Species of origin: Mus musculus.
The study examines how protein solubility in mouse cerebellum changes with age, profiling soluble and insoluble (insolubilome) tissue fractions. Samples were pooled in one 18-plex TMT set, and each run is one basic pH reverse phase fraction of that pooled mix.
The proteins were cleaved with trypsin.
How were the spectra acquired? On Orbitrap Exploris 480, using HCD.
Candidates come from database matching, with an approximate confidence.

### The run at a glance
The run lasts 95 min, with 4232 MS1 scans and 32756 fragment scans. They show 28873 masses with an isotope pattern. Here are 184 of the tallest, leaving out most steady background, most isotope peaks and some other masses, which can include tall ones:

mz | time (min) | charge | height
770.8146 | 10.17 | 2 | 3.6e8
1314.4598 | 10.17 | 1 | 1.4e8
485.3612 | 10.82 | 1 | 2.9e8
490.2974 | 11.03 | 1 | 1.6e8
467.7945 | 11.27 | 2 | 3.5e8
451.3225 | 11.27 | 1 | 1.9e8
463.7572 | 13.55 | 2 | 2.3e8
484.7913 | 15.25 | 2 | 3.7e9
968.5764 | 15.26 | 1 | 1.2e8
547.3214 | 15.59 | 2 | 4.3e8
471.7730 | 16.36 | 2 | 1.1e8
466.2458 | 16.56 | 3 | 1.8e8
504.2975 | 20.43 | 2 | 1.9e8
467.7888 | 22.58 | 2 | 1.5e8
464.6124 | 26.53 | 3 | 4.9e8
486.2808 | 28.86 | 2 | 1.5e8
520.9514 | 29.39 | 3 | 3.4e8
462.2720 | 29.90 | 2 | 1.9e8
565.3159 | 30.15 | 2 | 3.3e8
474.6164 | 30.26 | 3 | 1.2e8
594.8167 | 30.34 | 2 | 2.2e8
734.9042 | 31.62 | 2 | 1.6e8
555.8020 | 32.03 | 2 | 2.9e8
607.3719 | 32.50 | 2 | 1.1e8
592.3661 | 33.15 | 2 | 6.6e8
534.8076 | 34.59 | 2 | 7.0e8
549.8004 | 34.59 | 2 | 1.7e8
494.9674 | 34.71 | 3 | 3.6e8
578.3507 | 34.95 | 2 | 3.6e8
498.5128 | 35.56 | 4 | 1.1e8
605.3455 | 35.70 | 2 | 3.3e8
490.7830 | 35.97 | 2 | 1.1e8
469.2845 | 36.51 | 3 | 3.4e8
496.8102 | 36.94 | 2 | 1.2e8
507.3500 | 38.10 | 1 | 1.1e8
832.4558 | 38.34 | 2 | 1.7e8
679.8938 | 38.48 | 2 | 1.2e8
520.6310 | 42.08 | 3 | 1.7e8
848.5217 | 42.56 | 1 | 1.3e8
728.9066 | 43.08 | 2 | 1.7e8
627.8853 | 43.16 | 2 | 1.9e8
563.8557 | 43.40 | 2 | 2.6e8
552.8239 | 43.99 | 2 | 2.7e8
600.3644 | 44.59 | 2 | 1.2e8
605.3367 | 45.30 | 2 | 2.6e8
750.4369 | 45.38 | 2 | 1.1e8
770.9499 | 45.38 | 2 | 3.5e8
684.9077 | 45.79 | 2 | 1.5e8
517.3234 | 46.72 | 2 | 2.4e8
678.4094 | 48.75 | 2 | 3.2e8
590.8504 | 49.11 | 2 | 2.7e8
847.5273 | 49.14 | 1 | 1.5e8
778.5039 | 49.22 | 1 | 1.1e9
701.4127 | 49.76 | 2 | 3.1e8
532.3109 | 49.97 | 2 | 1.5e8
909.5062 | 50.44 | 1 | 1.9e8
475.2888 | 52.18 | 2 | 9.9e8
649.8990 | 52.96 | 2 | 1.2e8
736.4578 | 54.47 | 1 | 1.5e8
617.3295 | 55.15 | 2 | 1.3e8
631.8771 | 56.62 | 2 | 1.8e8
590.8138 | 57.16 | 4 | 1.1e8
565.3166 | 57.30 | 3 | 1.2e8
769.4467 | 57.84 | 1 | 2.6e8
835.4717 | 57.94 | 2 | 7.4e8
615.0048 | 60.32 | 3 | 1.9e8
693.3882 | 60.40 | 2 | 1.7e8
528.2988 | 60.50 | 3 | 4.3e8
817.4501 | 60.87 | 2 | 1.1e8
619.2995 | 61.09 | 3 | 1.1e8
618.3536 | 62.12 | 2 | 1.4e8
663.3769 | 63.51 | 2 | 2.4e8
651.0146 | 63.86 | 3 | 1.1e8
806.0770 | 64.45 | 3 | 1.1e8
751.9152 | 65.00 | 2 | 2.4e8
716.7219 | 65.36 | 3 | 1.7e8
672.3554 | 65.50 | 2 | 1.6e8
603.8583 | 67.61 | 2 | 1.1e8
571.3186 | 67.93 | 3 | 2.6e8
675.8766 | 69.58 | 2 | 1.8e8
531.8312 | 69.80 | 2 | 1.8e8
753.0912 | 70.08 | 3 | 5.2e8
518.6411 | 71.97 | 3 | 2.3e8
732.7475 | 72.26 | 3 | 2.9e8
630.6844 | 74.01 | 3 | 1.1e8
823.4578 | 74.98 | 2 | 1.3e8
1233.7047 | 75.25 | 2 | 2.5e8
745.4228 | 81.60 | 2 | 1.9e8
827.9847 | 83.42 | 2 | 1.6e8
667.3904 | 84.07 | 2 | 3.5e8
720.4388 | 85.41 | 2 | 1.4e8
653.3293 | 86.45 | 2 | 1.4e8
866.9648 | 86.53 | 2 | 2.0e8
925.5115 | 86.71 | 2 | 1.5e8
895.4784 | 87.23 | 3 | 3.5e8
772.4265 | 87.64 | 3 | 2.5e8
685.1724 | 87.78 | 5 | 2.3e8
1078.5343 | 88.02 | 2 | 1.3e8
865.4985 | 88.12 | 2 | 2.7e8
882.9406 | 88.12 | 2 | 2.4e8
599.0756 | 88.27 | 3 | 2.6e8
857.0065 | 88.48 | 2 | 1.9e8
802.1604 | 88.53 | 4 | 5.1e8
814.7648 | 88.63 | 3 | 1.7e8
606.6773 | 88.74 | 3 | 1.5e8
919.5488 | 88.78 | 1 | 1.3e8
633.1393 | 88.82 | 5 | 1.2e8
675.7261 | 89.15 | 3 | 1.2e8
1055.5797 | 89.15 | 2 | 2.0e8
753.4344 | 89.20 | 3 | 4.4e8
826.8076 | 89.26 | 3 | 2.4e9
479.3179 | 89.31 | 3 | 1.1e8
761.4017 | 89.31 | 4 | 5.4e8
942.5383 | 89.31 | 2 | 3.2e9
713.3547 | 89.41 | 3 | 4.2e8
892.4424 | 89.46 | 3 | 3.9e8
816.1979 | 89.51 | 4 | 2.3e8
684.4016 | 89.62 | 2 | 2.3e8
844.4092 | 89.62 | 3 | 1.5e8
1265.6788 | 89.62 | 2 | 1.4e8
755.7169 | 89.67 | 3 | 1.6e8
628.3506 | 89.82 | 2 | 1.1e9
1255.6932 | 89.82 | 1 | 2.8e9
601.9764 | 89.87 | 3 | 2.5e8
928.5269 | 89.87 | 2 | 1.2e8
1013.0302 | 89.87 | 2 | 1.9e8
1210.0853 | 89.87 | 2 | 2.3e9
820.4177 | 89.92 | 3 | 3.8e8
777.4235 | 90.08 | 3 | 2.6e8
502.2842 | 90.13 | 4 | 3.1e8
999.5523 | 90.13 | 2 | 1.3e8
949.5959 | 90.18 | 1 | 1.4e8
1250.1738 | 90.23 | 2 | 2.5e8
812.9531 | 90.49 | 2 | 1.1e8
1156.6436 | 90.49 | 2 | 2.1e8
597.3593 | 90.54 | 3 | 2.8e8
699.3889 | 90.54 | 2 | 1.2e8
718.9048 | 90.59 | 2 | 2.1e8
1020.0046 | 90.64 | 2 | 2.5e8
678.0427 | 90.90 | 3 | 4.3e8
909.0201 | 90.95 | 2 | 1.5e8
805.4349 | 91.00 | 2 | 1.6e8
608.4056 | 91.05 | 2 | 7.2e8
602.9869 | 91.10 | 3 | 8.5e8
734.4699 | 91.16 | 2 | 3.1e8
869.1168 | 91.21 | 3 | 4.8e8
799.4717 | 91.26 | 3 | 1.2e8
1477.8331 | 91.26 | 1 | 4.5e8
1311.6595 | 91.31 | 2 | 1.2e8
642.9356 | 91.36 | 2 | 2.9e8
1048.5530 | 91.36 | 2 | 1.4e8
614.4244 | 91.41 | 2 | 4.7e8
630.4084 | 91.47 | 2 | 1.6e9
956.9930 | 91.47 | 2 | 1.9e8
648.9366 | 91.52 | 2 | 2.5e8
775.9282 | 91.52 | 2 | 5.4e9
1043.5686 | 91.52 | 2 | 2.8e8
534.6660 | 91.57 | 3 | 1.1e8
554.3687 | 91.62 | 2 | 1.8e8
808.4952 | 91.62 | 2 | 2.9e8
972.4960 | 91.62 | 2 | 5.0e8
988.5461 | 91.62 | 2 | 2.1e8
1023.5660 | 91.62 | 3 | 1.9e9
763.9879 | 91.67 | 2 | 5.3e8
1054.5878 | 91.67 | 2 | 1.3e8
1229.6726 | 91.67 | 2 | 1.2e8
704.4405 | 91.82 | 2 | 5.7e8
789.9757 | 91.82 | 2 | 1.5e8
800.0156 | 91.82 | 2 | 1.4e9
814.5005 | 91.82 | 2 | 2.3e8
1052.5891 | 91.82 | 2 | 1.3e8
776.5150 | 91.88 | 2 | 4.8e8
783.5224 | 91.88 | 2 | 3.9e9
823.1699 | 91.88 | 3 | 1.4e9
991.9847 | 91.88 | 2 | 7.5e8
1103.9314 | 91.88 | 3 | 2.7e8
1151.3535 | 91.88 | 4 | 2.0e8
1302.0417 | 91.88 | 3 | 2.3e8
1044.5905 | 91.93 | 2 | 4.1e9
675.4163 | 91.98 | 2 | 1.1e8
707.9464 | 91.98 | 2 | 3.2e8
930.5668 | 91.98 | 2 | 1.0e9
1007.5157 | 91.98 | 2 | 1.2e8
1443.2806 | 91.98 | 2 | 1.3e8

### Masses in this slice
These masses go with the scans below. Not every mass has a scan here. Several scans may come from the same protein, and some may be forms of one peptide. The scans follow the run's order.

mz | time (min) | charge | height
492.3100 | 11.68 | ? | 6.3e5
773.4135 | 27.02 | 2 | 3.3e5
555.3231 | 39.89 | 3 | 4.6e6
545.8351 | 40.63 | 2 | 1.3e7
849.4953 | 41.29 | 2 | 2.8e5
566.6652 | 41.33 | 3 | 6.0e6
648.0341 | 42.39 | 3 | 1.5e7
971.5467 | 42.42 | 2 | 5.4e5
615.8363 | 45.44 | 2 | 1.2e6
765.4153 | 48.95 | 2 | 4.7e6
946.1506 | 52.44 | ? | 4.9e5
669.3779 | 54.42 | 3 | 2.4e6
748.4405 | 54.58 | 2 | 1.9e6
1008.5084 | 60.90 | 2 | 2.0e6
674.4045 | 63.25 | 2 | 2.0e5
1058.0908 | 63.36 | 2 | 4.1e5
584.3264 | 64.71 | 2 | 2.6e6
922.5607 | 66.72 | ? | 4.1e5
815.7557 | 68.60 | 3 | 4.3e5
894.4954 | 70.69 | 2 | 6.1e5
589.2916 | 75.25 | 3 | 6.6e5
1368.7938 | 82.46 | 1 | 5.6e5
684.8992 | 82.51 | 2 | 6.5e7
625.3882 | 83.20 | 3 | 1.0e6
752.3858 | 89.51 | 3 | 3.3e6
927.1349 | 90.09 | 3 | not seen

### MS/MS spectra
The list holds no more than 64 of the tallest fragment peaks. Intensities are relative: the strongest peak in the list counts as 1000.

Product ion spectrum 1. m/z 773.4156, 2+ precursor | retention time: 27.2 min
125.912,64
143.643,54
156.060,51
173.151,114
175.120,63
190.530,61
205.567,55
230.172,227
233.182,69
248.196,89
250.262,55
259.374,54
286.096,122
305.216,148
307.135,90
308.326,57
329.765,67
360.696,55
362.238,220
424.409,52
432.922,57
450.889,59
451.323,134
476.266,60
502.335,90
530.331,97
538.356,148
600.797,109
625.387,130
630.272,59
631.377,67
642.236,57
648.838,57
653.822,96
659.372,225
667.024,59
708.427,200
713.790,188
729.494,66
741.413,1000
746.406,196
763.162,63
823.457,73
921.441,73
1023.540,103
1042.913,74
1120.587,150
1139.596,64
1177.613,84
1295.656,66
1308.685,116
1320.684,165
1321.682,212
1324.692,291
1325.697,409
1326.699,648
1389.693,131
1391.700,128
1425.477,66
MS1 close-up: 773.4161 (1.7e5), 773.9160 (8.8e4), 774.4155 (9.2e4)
Candidates, best first:
1. [TMTpro]-GPAEDM[Oxidation]SSK[TMTpro], 0.90
Annotated peaks: 741.413 = parent-CH4SO 2+, 659.372 = b4, 362.238 = b1, 708.427 = y4-CH4SO, 1120.587 = y8-CH4SO, 305.216 = cleaved tag, 538.356 = y2, 451.323 = y1, 625.387 = y3, 1023.540 = y7-CH4SO, 530.331 = b3, 502.335 = a3, 823.457 = y5-CH4SO, 921.441 = b6, 631.377 = a4

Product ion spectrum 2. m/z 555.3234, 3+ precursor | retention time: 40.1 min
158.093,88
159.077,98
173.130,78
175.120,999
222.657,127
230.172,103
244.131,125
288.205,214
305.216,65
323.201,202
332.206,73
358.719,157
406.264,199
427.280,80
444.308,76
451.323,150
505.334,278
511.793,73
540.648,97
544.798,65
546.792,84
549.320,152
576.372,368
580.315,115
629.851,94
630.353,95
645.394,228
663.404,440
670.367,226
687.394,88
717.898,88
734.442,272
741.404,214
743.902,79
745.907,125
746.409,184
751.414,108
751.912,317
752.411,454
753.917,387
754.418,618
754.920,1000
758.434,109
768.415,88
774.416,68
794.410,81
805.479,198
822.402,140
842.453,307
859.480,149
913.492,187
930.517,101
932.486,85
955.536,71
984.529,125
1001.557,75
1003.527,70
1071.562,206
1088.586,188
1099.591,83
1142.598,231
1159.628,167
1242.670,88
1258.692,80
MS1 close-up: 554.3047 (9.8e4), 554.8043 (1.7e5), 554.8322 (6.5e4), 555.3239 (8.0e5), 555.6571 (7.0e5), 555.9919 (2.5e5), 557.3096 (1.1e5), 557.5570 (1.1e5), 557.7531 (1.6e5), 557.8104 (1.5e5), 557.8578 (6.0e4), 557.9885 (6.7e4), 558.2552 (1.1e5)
Candidates, best first:
1. [TMTpro]-TVASAATANEIRR, 0.99
Annotated peaks: 175.120 = y1, 663.404 = b4, 576.372 = b3, 842.453 = y7-NH3, 505.334 = b2, 734.442 = b5, 1142.598 = y11-NH3, 645.394 = b4-H2O, 670.367 = y5-NH3, 741.404 = y6-NH3, 1071.562 = y10-NH3, 406.264 = b1, 805.479 = b6, 1088.586 = y10, 913.492 = y8-NH3, 1159.628 = y11, 549.320 = parent-H2O 3+, 859.480 = y7, 222.657 = y3 2+, 984.529 = y9-NH3, 244.131 = internal AAT, 580.315 = y11 2+, 758.434 = y6, 930.517 = y8, 159.077 = internal AS, 630.353 = y12 2+ M+1, 629.851 = y12 2+, 687.394 = y5, 158.093 = y1-NH3, 427.280 = y3-NH3, 1258.692 = y12, 444.308 = y3, 1001.557 = y9, 305.216 = cleaved tag, 544.798 = y10 2+

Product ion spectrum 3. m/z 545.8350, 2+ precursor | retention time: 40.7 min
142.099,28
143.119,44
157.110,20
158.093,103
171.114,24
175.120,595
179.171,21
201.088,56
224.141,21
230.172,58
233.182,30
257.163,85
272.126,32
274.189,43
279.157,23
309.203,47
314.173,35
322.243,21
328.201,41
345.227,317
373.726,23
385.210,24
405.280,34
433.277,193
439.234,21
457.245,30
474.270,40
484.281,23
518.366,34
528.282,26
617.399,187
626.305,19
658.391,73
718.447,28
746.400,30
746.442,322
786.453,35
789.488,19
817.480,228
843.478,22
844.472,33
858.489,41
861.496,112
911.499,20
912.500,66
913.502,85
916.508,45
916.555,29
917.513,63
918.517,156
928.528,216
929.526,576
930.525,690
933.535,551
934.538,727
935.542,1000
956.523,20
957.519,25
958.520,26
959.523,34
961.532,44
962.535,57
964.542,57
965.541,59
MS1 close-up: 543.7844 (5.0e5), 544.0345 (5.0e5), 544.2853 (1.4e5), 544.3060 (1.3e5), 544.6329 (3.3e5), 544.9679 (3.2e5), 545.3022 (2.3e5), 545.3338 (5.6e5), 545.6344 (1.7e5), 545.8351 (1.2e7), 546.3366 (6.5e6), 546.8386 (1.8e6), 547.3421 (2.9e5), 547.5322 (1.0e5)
Candidates, best first:
1. [TMTpro]-QIAEAVR, 0.60
2. [TMTpro]-QLAEAVR, 0.35
Annotated peaks, assuming the first: 175.120 = y1, 746.442 = b4, 345.227 = y3, 817.480 = b5, 433.277 = b1, 617.399 = b3, 158.093 = y1-NH3, 257.163 = y2-NH3, 658.391 = y6, 274.189 = y2, 328.201 = y3-NH3, 474.270 = y4, 314.173 = internal IAE, 405.280 = a1, 518.366 = a2, 272.126 = internal AEA, 457.245 = y4-NH3, 916.555 = b6, 718.447 = a4, 528.282 = y5-NH3, 385.210 = internal IAEA, 157.110 = y1-H2O, 789.488 = a5

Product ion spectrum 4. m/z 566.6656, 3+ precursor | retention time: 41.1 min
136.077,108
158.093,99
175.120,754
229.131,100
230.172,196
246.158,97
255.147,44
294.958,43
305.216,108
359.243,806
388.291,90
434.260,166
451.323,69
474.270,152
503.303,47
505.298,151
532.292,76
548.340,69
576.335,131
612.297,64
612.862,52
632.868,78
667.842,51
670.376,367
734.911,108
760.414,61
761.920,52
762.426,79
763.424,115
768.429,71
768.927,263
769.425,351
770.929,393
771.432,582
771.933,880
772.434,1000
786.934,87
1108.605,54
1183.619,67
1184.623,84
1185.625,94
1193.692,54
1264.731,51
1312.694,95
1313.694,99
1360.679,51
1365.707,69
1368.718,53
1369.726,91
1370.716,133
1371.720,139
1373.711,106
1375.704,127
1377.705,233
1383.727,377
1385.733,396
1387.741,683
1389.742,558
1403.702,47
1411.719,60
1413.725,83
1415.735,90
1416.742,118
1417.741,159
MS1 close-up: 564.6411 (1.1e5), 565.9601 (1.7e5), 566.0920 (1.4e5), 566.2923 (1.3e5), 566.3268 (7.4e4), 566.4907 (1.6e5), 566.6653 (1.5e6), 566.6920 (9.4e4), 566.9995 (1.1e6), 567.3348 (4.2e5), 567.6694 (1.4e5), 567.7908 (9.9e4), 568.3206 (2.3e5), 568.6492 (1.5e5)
Candidates, best first:
1. [TMTpro]-EAASK[TMTpro]EDLAR, 0.99
Annotated peaks: 359.243 = y3, 175.120 = y1, 670.376 = b7 2+, 434.260 = b1, 474.270 = y4, 505.298 = b2, 576.335 = b3, 305.216 = cleaved tag, 229.131 = y2-NH3, 158.093 = y1-NH3, 246.158 = y2, 632.868 = y9 2+, 548.340 = b5 2+, 1193.692 = y8, 612.862 = b6 2+, 1264.731 = y9

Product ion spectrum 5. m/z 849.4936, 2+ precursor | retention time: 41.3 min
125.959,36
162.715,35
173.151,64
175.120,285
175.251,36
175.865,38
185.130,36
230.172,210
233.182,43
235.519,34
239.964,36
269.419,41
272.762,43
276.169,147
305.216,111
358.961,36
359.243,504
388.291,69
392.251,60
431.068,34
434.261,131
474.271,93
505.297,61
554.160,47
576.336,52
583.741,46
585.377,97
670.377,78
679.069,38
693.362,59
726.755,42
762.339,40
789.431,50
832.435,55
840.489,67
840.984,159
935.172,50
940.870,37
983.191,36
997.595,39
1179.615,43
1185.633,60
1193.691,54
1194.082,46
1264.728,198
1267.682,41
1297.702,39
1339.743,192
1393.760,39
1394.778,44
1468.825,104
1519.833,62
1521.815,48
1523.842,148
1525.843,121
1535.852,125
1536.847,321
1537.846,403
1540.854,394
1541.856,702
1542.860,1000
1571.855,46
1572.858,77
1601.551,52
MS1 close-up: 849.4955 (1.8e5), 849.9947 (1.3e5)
Same neutral mass as scan 4, at another charge and at about the same time. The peaks in common include that scan's b2, b3, b7 2+, y1, y3, y4, y8 and y9.
Candidates, best first:
1. [TMTpro]-EAASK[TMTpro]EDLAR, 0.99
Annotated peaks: 359.243 = y3, 175.120 = y1, 1264.728 = y9, 1339.743 = b7, 840.984 = parent-NH3 2+, 434.261 = b1, 305.216 = cleaved tag, 474.271 = y4, 670.377 = b7 2+, 840.489 = parent-H2O 2+, 505.297 = b2, 1193.691 = y8, 576.336 = b3

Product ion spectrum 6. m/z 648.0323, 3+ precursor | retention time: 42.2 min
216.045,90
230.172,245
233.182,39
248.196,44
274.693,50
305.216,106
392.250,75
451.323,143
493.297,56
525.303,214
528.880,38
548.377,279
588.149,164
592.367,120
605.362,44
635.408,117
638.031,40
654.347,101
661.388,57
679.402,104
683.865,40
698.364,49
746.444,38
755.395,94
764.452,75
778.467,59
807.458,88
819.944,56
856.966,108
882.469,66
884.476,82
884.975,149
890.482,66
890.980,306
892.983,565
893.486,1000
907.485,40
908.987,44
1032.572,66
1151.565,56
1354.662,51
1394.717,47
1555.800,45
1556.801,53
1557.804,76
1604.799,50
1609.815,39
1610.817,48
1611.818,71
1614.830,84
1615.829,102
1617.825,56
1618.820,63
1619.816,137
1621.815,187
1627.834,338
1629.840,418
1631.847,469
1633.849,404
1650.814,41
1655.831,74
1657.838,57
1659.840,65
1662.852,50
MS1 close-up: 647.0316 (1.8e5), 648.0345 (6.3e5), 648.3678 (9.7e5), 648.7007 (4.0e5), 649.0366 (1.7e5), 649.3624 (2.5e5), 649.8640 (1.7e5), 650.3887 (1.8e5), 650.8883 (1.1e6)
Candidates, best first:
1. [TMTpro]-STVSVDREESPK[TMTpro], 0.99
Annotated peaks: 548.377 = y2, 525.303 = b7 2+, 451.323 = y1, 592.367 = b3, 635.408 = y3, 305.216 = cleaved tag, 679.402 = b4, 654.347 = b9 2+, 392.250 = b1, 764.452 = y4, 1032.572 = b7-NH3, 778.467 = b5, 661.388 = b4-H2O, 493.297 = b2, 274.693 = y2 2+, 1394.717 = b10, 746.444 = y4-H2O

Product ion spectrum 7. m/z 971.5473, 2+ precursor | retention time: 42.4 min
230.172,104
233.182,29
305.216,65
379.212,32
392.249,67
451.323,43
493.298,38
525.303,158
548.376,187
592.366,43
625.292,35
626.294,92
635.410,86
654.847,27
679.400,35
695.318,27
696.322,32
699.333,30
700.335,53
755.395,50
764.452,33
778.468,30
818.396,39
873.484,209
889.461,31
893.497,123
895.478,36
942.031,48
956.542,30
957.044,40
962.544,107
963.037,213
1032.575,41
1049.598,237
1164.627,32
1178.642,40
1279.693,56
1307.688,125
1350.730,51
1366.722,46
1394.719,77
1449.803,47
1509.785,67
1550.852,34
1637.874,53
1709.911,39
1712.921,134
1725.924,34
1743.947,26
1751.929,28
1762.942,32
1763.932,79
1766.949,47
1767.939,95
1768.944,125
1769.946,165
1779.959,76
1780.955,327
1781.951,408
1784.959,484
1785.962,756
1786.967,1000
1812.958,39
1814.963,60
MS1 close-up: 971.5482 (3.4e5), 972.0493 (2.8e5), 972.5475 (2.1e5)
Same neutral mass as scan 6, in a different charge state and at about the same time. Shared peaks include scan 6's b4, b5, b7 2+, b10, y1, y2, y3 and y4.
Candidates, best first:
1. [TMTpro]-STVSVDREESPK[TMTpro], 0.99
Annotated peaks: 1049.598 = b7, 963.037 = parent-NH3 2+, 548.376 = y2, 525.303 = b7 2+, 1307.688 = b9, 893.497 = b6, 962.544 = parent-H2O 2+, 635.410 = y3, 1394.719 = b10, 392.249 = b1, 305.216 = cleaved tag, 1279.693 = a9, 1350.730 = y9, 1449.803 = y10, 1366.722 = a10, 451.323 = y1, 592.366 = b3, 1032.575 = b7-NH3, 1178.642 = b8, 493.298 = b2, 679.400 = b4, 1550.852 = y11, 764.452 = y4, 1164.627 = y7, 778.468 = b5

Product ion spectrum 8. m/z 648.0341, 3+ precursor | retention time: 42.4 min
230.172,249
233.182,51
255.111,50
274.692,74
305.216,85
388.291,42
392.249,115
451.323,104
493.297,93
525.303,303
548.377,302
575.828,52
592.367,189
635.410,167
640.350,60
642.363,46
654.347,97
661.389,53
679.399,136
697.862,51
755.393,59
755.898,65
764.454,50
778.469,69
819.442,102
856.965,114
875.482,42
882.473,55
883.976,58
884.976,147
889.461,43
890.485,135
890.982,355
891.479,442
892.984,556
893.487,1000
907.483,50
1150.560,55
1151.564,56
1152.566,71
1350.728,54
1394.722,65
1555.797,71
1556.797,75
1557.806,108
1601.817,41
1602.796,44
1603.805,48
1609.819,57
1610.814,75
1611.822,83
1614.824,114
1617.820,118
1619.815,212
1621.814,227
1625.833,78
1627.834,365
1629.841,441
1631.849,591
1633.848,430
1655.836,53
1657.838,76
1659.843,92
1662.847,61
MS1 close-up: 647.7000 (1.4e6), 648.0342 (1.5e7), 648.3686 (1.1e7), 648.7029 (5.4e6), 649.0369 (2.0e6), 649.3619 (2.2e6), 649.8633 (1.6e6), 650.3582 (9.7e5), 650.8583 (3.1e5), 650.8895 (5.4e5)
Same neutral mass as scan 7, in a different charge state and at about the same time. The peaks in common include scan 7's b5, b7 2+, b10, y1, y2, y3, y4 and y9.
Candidates, best first:
1. [TMTpro]-STVSVDREESPK[TMTpro], 0.99
Annotated peaks: 525.303 = b7 2+, 548.377 = y2, 592.367 = b3, 635.410 = y3, 679.399 = b4, 392.249 = b1, 451.323 = y1, 654.347 = b9 2+, 493.297 = b2, 305.216 = cleaved tag, 274.692 = y2 2+, 778.469 = b5, 1394.722 = b10, 1350.728 = y9, 661.389 = b4-H2O, 697.862 = b10 2+, 764.454 = y4, 642.363 = parent-NH3 3+, 875.482 = b6-H2O

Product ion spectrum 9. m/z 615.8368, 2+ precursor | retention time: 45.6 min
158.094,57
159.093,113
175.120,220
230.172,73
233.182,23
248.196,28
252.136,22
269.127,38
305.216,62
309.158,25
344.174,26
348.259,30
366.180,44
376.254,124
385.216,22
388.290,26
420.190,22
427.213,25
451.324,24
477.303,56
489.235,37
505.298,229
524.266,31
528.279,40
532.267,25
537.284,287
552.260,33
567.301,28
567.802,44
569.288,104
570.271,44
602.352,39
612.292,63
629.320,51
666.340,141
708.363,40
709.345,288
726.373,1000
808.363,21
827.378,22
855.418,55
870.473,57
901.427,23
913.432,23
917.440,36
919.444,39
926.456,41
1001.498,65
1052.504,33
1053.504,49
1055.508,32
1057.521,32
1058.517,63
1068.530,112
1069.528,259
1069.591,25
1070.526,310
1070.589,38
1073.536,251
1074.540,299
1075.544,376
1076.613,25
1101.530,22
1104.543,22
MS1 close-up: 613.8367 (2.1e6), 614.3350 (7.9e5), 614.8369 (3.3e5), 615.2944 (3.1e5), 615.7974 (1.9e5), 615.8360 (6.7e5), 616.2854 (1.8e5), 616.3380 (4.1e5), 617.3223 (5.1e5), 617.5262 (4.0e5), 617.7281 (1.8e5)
Candidates, best first:
1. [TMTpro]-AEPPGGGWR, 0.99
Annotated peaks: 726.373 = y7, 709.345 = y7-NH3, 505.298 = b2, 175.120 = y1, 376.254 = b1, 159.093 = immonium W, 612.292 = y6-NH3, 305.216 = cleaved tag, 158.094 = y1-NH3, 870.473 = b7, 477.303 = a2, 855.418 = y8, 629.320 = y6, 366.180 = internal PPGGG, 602.352 = b3, 269.127 = internal PGGG, 552.260 = internal PPGGGW, 348.259 = a1, 344.174 = y2-NH3, 309.158 = internal PPGG, 532.267 = y5, 252.136 = internal PPG

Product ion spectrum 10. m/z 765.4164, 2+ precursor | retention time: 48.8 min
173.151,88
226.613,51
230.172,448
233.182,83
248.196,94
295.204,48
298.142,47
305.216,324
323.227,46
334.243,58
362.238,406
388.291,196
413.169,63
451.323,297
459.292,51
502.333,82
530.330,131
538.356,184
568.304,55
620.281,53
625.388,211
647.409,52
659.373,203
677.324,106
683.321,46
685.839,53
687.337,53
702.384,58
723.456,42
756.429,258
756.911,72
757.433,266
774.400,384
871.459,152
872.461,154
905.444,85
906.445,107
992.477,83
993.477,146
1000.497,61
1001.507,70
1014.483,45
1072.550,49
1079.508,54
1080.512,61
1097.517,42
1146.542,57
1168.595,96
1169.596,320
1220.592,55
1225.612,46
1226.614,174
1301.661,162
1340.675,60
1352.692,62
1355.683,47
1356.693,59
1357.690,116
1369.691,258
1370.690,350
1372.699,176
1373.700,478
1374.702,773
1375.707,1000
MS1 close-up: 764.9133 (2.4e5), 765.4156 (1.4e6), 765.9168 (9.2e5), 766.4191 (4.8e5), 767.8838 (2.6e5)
Compared with scan 1, this peptide measures about 16.00 Da lighter. The peaks in common include that scan's b1, b3, b4, y1, y2 and y3. Moved by the same mass: that scan's b6 to 905.444.
Candidates, best first:
1. [TMTpro]-GPAEDMSSK[TMTpro], 0.99
Annotated peaks: 362.238 = b1, 774.400 = b5, 305.216 = cleaved tag, 451.323 = y1, 756.429 = y4, 625.388 = y3, 659.373 = b4, 538.356 = y2, 872.461 = y5 M+1, 871.459 = y5, 530.330 = b3, 1168.595 = y8, 905.444 = b6, 992.477 = b7, 502.333 = a3, 1001.507 = y6 M+1, 413.169 = internal PAED, 1000.497 = y6, 1080.512 = b8 M+1, 334.243 = a1, 1079.508 = b8, 459.292 = b2, 298.142 = internal PAE

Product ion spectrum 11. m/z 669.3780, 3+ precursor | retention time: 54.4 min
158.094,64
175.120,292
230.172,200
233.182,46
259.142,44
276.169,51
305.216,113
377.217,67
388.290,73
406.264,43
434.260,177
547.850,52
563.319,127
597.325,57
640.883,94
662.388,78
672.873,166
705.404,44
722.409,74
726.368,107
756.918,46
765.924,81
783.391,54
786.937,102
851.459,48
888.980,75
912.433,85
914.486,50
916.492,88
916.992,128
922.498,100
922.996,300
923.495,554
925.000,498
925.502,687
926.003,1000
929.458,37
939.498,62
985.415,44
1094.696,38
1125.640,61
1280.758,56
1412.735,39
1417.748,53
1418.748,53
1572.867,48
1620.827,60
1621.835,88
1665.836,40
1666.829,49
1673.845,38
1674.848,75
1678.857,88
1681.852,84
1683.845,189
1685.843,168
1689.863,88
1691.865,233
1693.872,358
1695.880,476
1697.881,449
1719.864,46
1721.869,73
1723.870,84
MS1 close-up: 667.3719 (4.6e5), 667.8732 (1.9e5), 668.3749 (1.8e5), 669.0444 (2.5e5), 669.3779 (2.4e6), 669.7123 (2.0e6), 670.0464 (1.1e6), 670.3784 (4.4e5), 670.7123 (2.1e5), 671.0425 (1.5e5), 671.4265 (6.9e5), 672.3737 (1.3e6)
Candidates, best first:
1. [TMTpro]-EYEGEK[TMTpro]VSVTTR, 0.99
Annotated peaks: 175.120 = y1, 434.260 = b1, 672.873 = b6 2+, 563.319 = y5, 305.216 = cleaved tag, 726.368 = b3, 786.937 = y11 2+, 640.883 = y9 2+, 912.433 = b5, 765.924 = b8 2+, 662.388 = y6, 722.409 = b7 2+, 377.217 = y3, 158.094 = y1-NH3, 597.325 = b2, 1280.758 = y9, 783.391 = b4, 547.850 = y7 2+, 276.169 = y2, 1572.867 = y11, 756.918 = b8-H2O 2+, 705.404 = y10 2+, 259.142 = y2-NH3, 406.264 = a1, 1094.696 = y7

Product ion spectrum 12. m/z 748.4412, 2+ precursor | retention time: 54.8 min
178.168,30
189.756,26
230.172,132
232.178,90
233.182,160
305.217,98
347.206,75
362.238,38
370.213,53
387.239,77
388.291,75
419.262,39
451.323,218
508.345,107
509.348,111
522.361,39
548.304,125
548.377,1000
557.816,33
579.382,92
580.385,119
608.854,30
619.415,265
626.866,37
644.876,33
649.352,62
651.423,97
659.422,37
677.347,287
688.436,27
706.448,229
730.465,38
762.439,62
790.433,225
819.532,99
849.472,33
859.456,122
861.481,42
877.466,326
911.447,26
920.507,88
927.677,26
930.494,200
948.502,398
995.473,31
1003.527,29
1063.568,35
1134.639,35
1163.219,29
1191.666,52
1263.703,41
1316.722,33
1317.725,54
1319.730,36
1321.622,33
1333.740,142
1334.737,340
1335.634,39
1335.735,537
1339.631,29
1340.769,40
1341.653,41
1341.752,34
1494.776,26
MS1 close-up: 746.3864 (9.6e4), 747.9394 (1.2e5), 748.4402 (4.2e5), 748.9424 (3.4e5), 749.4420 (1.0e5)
Candidates, best first:
1. [TMTpro]-GGEELSAPK[TMTpro], 0.99
Annotated peaks: 548.377 = y2, 948.502 = b7, 877.466 = b6, 677.347 = b4, 619.415 = y3, 706.448 = y4, 790.433 = b5, 451.323 = y1, 930.494 = b7-H2O, 548.304 = b3, 859.456 = b6-H2O, 819.532 = y5, 305.217 = cleaved tag, 920.507 = a7, 649.352 = a4, 762.439 = a5, 419.262 = b2, 362.238 = b1, 1134.639 = y8, 849.472 = a6, 688.436 = y4-H2O

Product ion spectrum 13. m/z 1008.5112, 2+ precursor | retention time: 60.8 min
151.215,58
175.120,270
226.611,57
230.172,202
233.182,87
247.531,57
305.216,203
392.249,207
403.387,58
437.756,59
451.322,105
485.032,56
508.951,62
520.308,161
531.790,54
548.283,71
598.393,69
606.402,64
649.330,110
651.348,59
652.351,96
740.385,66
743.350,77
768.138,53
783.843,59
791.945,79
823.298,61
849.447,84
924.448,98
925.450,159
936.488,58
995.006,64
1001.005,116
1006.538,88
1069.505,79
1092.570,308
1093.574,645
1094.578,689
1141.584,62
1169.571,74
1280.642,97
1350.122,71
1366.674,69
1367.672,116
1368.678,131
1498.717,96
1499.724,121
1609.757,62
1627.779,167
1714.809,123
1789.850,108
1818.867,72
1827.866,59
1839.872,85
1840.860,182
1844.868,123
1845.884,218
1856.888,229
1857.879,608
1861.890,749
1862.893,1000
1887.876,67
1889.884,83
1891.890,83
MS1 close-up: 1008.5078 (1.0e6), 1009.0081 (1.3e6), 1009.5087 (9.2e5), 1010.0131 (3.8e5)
Candidates, best first:
1. [TMTpro]-SQMSADSGVSLTSASQR, 0.99
Annotated peaks: 1092.570 = y11, 175.120 = y1, 392.249 = b1, 305.216 = cleaved tag, 520.308 = b2, 649.330 = y6, 924.448 = b6, 849.447 = y8, 548.283 = y5, 651.348 = b3

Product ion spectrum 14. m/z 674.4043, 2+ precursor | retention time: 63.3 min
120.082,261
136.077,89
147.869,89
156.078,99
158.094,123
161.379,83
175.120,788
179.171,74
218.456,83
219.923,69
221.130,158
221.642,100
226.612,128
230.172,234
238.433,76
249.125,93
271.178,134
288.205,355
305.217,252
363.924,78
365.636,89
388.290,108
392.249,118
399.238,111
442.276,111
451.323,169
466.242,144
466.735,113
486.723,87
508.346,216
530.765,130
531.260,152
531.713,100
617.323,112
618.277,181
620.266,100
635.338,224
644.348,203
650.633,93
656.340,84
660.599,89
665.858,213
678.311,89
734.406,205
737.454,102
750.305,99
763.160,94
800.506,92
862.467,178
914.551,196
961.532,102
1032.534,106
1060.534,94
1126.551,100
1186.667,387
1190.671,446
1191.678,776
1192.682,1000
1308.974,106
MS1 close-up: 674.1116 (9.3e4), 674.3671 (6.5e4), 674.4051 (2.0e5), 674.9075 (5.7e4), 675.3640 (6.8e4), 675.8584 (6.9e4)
Candidates, best first:
1. [TMTpro]-ENSVQVVIR, 0.99
Annotated peaks: 175.120 = y1, 288.205 = y2, 305.217 = cleaved tag, 635.338 = b3, 734.406 = b4, 914.551 = y8, 862.467 = b5, 271.178 = y2-NH3, 158.094 = y1-NH3, 617.323 = b3-H2O, 961.532 = b6, 800.506 = y7

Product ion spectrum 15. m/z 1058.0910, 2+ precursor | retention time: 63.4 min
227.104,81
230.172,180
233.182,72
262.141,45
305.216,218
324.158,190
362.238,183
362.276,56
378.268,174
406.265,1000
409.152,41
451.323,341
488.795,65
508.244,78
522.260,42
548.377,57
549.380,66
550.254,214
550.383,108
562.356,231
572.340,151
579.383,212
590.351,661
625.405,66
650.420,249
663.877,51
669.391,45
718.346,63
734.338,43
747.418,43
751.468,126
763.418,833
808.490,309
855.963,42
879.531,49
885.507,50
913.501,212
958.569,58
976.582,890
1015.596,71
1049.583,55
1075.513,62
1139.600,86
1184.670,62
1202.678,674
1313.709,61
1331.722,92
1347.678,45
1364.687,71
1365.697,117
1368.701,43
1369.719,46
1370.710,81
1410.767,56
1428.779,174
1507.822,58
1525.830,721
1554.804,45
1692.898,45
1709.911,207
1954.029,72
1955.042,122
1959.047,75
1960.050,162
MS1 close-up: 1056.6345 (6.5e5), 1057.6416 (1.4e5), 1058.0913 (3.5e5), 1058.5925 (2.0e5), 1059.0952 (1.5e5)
Candidates, best first:
1. [TMTpro]-TPSPPEPEPAGTAQK[TMTpro], 0.99
Annotated peaks: 406.265 = b1, 976.582 = y7, 763.418 = y12 2+, 1525.830 = y12, 1202.678 = y9, 590.351 = b3, 451.323 = y1, 808.490 = y5, 650.420 = y3, 562.356 = a3, 305.216 = cleaved tag, 550.254 = internal PPEPE, 913.501 = b6, 579.383 = y2, 1709.911 = y14, 324.158 = internal PPE, 1428.779 = y11, 378.268 = a1, 572.340 = b3-H2O, 751.468 = y4, 1331.722 = y10, 1139.600 = b8, 227.104 = internal PE, 508.244 = internal PSPPE, 488.795 = y7 2+, 1184.670 = y9-H2O, 1313.709 = y10-H2O, 1507.822 = y12-H2O, 958.569 = y7-H2O, 1410.767 = y11-H2O, 1049.583 = parent-NH3 2+, 885.507 = a6, 879.531 = y6, 1692.898 = y14-NH3, 669.391 = b4-H2O

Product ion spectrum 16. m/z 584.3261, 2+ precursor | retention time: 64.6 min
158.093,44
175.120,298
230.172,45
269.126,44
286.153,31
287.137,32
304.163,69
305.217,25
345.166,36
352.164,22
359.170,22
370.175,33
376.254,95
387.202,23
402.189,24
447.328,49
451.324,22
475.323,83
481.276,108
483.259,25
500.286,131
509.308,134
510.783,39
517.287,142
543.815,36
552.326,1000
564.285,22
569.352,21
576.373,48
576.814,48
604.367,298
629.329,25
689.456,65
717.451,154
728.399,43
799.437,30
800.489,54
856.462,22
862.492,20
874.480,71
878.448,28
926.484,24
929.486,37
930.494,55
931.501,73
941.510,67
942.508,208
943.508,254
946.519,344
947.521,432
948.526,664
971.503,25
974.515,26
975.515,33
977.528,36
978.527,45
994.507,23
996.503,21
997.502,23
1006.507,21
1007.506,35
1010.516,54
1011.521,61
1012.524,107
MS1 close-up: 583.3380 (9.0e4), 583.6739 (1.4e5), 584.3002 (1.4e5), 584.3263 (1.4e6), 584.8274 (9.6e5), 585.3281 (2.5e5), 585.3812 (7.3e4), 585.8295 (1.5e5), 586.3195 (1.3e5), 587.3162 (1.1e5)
Candidates, best first:
1. [TMTpro]-AVELM[Oxidation]ER, 0.99
Annotated peaks: 552.326 = parent-CH4SO 2+, 175.120 = y1, 604.367 = b3, 717.451 = b4, 500.286 = y4-CH4SO, 376.254 = b1, 475.323 = b2, 304.163 = y2, 689.456 = a4, 800.489 = b5-CH4SO, 447.328 = a2, 576.373 = a3, 158.093 = y1-NH3, 728.399 = y6-CH4SO, 975.515 = b6-H2O, 287.137 = y2-NH3, 286.153 = y2-H2O, 629.329 = y5-CH4SO, 305.217 = cleaved tag, 387.202 = y3-CH4SO, 564.285 = y4

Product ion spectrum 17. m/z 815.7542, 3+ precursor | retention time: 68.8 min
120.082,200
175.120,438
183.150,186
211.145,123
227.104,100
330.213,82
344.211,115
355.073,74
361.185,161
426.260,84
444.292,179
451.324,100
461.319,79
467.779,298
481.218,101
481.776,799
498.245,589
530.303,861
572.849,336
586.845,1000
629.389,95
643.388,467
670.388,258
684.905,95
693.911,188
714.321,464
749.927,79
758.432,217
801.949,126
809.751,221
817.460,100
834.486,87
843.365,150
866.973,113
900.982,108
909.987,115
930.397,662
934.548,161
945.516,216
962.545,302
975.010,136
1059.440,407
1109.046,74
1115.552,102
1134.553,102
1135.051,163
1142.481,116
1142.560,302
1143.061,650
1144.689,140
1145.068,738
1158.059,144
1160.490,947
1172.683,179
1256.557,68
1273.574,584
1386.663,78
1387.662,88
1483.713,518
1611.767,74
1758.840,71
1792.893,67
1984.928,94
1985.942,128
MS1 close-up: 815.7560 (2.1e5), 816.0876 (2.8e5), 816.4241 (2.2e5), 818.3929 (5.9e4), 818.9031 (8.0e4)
Candidates, best first:
1. [TMTpro]-RPEFQPLLTESESEHGER, 0.99
Annotated peaks: 586.845 = b7 2+, 1160.490 = y10, 530.303 = b6 2+, 481.776 = b5 2+, 930.397 = y8, 498.245 = y4, 1273.574 = y11, 1483.713 = y13, 643.388 = b8 2+, 714.321 = y6, 175.120 = y1, 1059.440 = y9, 962.545 = b5, 670.388 = b3-NH3, 809.751 = parent-H2O 3+, 758.432 = b10 2+, 945.516 = b5-NH3, 120.082 = immonium F, 693.911 = b9 2+, 183.150 = internal PL-CO, 1172.683 = b7, 361.185 = y3, 934.548 = a5, 843.365 = y7, 1144.689 = a7, 1985.942 = y17 M+1, 801.949 = b11 2+, 211.145 = internal PL, 1142.481 = y10-H2O, 344.211 = b3 2+, 909.987 = b13 2+, 900.982 = b13-H2O 2+, 481.218 = y4-NH3, 817.460 = b4-NH3, 227.104 = internal PE, 684.905 = b9-H2O 2+, 1984.928 = y17, 1387.662 = y12 M+1, 834.486 = b4, 749.927 = b10-NH3 2+, 461.319 = b1, 1386.663 = y12, 1611.767 = y14, 1758.840 = y15, 1256.557 = y11-NH3

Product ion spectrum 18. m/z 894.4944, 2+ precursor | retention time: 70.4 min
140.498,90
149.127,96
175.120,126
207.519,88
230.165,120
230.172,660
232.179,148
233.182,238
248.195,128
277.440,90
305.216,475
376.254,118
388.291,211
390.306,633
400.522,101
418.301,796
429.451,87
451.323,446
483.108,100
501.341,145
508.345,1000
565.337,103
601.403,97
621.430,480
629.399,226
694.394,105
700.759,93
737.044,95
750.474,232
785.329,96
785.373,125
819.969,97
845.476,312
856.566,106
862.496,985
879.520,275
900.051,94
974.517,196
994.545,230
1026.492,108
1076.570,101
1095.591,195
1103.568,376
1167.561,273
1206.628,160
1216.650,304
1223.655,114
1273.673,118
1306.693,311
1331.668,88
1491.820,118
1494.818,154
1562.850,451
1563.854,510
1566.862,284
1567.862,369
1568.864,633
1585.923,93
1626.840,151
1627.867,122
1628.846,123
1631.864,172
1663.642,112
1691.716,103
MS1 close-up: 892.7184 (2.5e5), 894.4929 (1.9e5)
Candidates, best first:
1. [TMTpro]-IM[Oxidation]QTDEEIGK[TMTpro], 0.99
Annotated peaks: 508.345 = y2, 862.496 = y5-NH3, 418.301 = b1, 390.306 = a1, 621.430 = y3, 305.216 = cleaved tag, 451.323 = y1, 1103.568 = b7-CH4SO, 845.476 = b5-CH4SO, 1306.693 = y9-CH4SO, 1216.650 = b8-CH4SO, 879.520 = y5, 1167.561 = b7, 750.474 = y4, 994.545 = y6, 629.399 = b3-CH4SO, 974.517 = b6-CH4SO, 1095.591 = y7, 1206.628 = y8-NH3, 501.341 = b2-CH4SO, 1273.673 = b9-CH4SO, 1223.655 = y8, 565.337 = b2

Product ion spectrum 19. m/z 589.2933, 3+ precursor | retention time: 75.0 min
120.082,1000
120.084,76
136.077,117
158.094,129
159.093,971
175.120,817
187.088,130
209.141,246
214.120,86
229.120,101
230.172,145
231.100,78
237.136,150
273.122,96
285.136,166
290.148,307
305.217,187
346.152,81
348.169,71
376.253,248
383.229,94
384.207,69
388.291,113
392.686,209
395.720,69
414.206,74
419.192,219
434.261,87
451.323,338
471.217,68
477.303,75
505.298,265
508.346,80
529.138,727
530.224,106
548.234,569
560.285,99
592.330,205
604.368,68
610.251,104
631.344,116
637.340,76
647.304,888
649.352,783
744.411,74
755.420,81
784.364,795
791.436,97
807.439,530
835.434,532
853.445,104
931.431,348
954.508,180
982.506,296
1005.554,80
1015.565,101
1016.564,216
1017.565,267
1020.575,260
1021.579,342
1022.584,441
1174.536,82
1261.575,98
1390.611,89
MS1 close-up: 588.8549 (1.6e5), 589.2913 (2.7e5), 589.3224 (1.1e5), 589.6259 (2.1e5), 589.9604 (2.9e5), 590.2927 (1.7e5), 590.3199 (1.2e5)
Candidates, best first:
1. [TMTpro]-AESGWFHVEEDR, 0.99
Annotated peaks: 120.082 = immonium F, 159.093 = immonium W, 647.304 = y5, 175.120 = y1, 784.364 = y6, 649.352 = b4, 548.234 = y4, 835.434 = b5, 807.439 = a5, 931.431 = y7, 290.148 = y2, 982.506 = b6, 505.298 = b2, 376.253 = b1, 209.141 = internal HV-CO, 419.192 = y3, 392.686 = y6 2+, 592.330 = b3, 305.217 = cleaved tag, 954.508 = a6, 285.136 = internal FH, 237.136 = internal HV, 158.094 = y1-NH3, 631.344 = b4-H2O, 530.224 = y4-H2O, 229.120 = internal VE, 560.285 = b7 2+, 1261.575 = y10, 273.122 = y2-NH3, 1390.611 = y11, 1174.536 = y9, 477.303 = a2, 384.207 = internal FHV, 471.217 = internal WFH

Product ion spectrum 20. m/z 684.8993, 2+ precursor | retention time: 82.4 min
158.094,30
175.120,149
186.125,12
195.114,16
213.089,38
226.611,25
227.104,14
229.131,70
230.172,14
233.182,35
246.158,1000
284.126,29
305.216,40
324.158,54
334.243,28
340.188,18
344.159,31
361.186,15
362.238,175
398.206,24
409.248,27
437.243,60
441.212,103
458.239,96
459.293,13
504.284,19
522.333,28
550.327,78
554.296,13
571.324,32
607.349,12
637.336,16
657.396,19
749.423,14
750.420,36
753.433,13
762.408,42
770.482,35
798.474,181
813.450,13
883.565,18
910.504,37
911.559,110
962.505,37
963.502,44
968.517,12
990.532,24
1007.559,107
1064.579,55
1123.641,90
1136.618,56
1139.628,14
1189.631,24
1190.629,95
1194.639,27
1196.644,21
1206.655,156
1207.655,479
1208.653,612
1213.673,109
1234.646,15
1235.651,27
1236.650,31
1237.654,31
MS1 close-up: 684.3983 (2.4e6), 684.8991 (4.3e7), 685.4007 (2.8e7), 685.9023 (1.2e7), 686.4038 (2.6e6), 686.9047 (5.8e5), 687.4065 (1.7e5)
Candidates, best first:
1. [TMTpro]-GPPELLPDAR, 0.99
Annotated peaks: 246.158 = y2, 798.474 = b5, 362.238 = b1, 175.120 = y1, 911.559 = b6, 1007.559 = y9, 441.212 = y4-NH3, 458.239 = y4, 1123.641 = b8, 550.327 = internal PPELL, 229.131 = y2-NH3, 437.243 = internal PPEL, 324.158 = internal PPE, 305.216 = cleaved tag, 213.089 = internal PD, 910.504 = y8, 770.482 = a5, 571.324 = y5, 344.159 = y3-NH3, 158.094 = y1-NH3, 284.126 = internal PDA, 334.243 = a1, 990.532 = y9-NH3, 504.284 = y9 2+, 883.565 = a6, 340.188 = internal PEL, 195.114 = internal PP, 361.186 = y3, 227.104 = internal PE, 554.296 = y5-NH3, 459.293 = b2, 813.450 = y7

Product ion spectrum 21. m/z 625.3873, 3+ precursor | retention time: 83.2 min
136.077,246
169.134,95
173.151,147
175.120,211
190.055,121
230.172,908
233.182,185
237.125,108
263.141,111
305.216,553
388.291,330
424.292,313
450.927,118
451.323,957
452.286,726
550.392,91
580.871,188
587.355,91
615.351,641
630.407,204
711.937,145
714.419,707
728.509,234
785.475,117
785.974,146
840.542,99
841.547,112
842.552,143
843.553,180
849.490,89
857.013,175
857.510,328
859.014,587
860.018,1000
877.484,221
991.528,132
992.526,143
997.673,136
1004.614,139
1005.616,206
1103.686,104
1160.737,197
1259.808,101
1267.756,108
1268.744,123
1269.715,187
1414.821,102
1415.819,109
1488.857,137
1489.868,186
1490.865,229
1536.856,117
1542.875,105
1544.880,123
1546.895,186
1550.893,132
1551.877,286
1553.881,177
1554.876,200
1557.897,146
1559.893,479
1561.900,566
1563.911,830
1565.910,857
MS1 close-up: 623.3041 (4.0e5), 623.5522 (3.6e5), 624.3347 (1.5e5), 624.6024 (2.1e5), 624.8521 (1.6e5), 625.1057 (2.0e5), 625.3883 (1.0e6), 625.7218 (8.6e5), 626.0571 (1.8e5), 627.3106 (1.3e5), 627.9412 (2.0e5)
Candidates, best first:
1. [TMTpro]-FYVYNK[TMTpro]K[TMTpro], 0.99
Annotated peaks: 451.323 = y1, 452.286 = b1, 714.419 = b3, 615.351 = b2, 305.216 = cleaved tag, 424.292 = a1, 136.077 = immonium Y, 877.484 = b4, 630.407 = y5 2+, 1160.737 = y4, 580.871 = y4 2+, 711.937 = y6 2+, 992.526 = b5 M+1, 997.673 = y3, 991.528 = b5, 1259.808 = y5, 587.355 = a2, 849.490 = a4

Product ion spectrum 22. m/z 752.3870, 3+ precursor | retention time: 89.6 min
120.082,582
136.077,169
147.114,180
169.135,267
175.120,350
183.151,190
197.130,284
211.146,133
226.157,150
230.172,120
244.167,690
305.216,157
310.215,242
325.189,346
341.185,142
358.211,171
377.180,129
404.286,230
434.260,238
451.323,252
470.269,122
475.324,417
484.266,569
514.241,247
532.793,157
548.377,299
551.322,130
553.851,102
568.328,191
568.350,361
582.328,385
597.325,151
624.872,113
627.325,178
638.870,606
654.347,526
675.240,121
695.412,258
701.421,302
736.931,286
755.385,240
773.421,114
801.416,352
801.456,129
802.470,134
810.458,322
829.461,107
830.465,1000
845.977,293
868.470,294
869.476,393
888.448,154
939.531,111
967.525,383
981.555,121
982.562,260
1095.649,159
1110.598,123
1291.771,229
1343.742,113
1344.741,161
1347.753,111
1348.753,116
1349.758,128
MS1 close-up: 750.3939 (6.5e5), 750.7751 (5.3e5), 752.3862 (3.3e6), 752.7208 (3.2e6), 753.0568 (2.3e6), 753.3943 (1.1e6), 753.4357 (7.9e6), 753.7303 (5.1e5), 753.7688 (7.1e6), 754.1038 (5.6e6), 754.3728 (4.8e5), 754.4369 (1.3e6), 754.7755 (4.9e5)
Candidates, best first:
1. [TMTpro]-EYGFSQEEILQLHSDR, 0.99
Annotated peaks: 120.082 = immonium F, 654.347 = b3, 801.416 = b4, 175.120 = y1, 868.470 = y7, 514.241 = y4, 755.385 = y6, 434.260 = b1, 627.325 = y5, 136.077 = immonium Y, 305.216 = cleaved tag, 888.448 = b5, 597.325 = b2, 377.180 = y3, 1110.598 = y9, 981.555 = y8, 773.421 = a4

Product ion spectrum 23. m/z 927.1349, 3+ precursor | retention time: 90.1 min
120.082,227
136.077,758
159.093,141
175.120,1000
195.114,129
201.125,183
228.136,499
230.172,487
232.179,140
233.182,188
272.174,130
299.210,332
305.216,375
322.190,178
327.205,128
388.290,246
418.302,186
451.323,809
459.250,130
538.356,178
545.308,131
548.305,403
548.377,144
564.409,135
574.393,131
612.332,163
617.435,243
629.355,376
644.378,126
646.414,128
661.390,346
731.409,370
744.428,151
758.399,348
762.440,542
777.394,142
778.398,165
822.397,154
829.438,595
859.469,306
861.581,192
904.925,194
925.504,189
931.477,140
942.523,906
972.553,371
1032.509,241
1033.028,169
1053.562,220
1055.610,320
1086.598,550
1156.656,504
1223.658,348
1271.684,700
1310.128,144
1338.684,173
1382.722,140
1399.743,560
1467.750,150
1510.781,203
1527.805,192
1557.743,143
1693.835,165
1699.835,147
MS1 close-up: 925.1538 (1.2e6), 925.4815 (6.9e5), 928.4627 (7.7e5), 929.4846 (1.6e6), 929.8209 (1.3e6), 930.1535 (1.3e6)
Candidates, best first:
1. [TMTpro]-NELTYQMEQDHNLQSVLQER, 0.99
Annotated peaks: 175.120 = y1, 136.077 = immonium Y, 1086.598 = y9, 762.440 = b4, 548.305 = b2, 305.216 = cleaved tag, 972.553 = y8, 731.409 = y6, 1223.658 = y10, 661.390 = b3, 859.469 = y7, 1053.562 = b6, 925.504 = b5, 1338.684 = y11, 612.332 = y10 2+, 744.428 = b4-H2O, 545.308 = y4, 644.378 = y5

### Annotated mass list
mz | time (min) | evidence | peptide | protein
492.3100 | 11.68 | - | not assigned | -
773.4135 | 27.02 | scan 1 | [TMTpro]-GPAEDM[Oxidation]SSK[TMTpro] | Ckap5
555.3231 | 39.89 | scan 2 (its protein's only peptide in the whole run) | [TMTpro]-TVASAATANEIRR | Reps1 (rests on one peptide)
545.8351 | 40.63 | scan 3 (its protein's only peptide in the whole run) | [TMTpro]-QIAEAVR (I or L uncertain) | Mfn2 (or a close relative) (rests on one peptide)
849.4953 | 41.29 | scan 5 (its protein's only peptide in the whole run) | [TMTpro]-EAASK[TMTpro]EDLAR | Pank2 (rests on one peptide)
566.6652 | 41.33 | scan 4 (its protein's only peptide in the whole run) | [TMTpro]-EAASK[TMTpro]EDLAR | Pank2 (rests on one peptide)
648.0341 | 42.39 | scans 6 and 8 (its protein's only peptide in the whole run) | [TMTpro]-STVSVDREESPK[TMTpro] | Slc22a4 (rests on one peptide)
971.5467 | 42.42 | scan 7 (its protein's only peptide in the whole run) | [TMTpro]-STVSVDREESPK[TMTpro] | Slc22a4 (rests on one peptide)
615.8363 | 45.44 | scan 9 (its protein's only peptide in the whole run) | [TMTpro]-AEPPGGGWR | Mapk8ip1 (rests on one peptide)
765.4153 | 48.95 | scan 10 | [TMTpro]-GPAEDMSSK[TMTpro] | Ckap5
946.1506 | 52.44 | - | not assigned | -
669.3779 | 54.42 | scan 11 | [TMTpro]-EYEGEK[TMTpro]VSVTTR | Lactb
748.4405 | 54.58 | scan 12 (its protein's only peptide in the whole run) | [TMTpro]-GGEELSAPK[TMTpro] | Lamc3 (rests on one peptide)
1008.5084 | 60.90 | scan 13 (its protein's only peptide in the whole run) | [TMTpro]-SQMSADSGVSLTSASQR | Madd (rests on one peptide)
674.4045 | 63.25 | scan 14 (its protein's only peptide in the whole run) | [TMTpro]-ENSVQVVIR | Cdh23 (rests on one peptide)
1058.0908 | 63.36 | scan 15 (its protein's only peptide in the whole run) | [TMTpro]-TPSPPEPEPAGTAQK[TMTpro] | Bcas1 (rests on one peptide)
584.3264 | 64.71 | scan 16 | [TMTpro]-AVELM[Oxidation]ER | Ckap5
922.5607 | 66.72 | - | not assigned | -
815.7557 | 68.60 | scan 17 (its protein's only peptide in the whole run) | [TMTpro]-RPEFQPLLTESESEHGER | Epm2aip1 (rests on one peptide)
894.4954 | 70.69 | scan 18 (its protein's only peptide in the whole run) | [TMTpro]-IM[Oxidation]QTDEEIGK[TMTpro] | Drap1 (rests on one peptide)
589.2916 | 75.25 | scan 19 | [TMTpro]-AESGWFHVEEDR | Htatsf1
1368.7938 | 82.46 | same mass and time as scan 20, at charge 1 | [TMTpro]-GPPELLPDAR | Arhgef33
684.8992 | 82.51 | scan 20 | [TMTpro]-GPPELLPDAR | Arhgef33
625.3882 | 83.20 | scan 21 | [TMTpro]-FYVYNK[TMTpro]K[TMTpro] | Lactb
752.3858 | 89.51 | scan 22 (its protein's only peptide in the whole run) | [TMTpro]-EYGFSQEEILQLHSDR | Amacr (rests on one peptide)
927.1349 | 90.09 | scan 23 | [TMTpro]-NELTYQMEQDHNLQSVLQER | Dhx9

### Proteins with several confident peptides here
- Scans 1, 10 and 16: 2 peptides of Cytoskeleton-associated protein 5 (Ckap5, A2AGT5). These scans cover residues 626-632 and 1455-1463 of its 2032 residues.
- Scans 11 and 21: 2 peptides of Serine beta-lactamase-like protein LACTB, mitochondrial (Lactb, Q9EP89). These scans cover residues 198-209 and 378-384 of its 551 residues.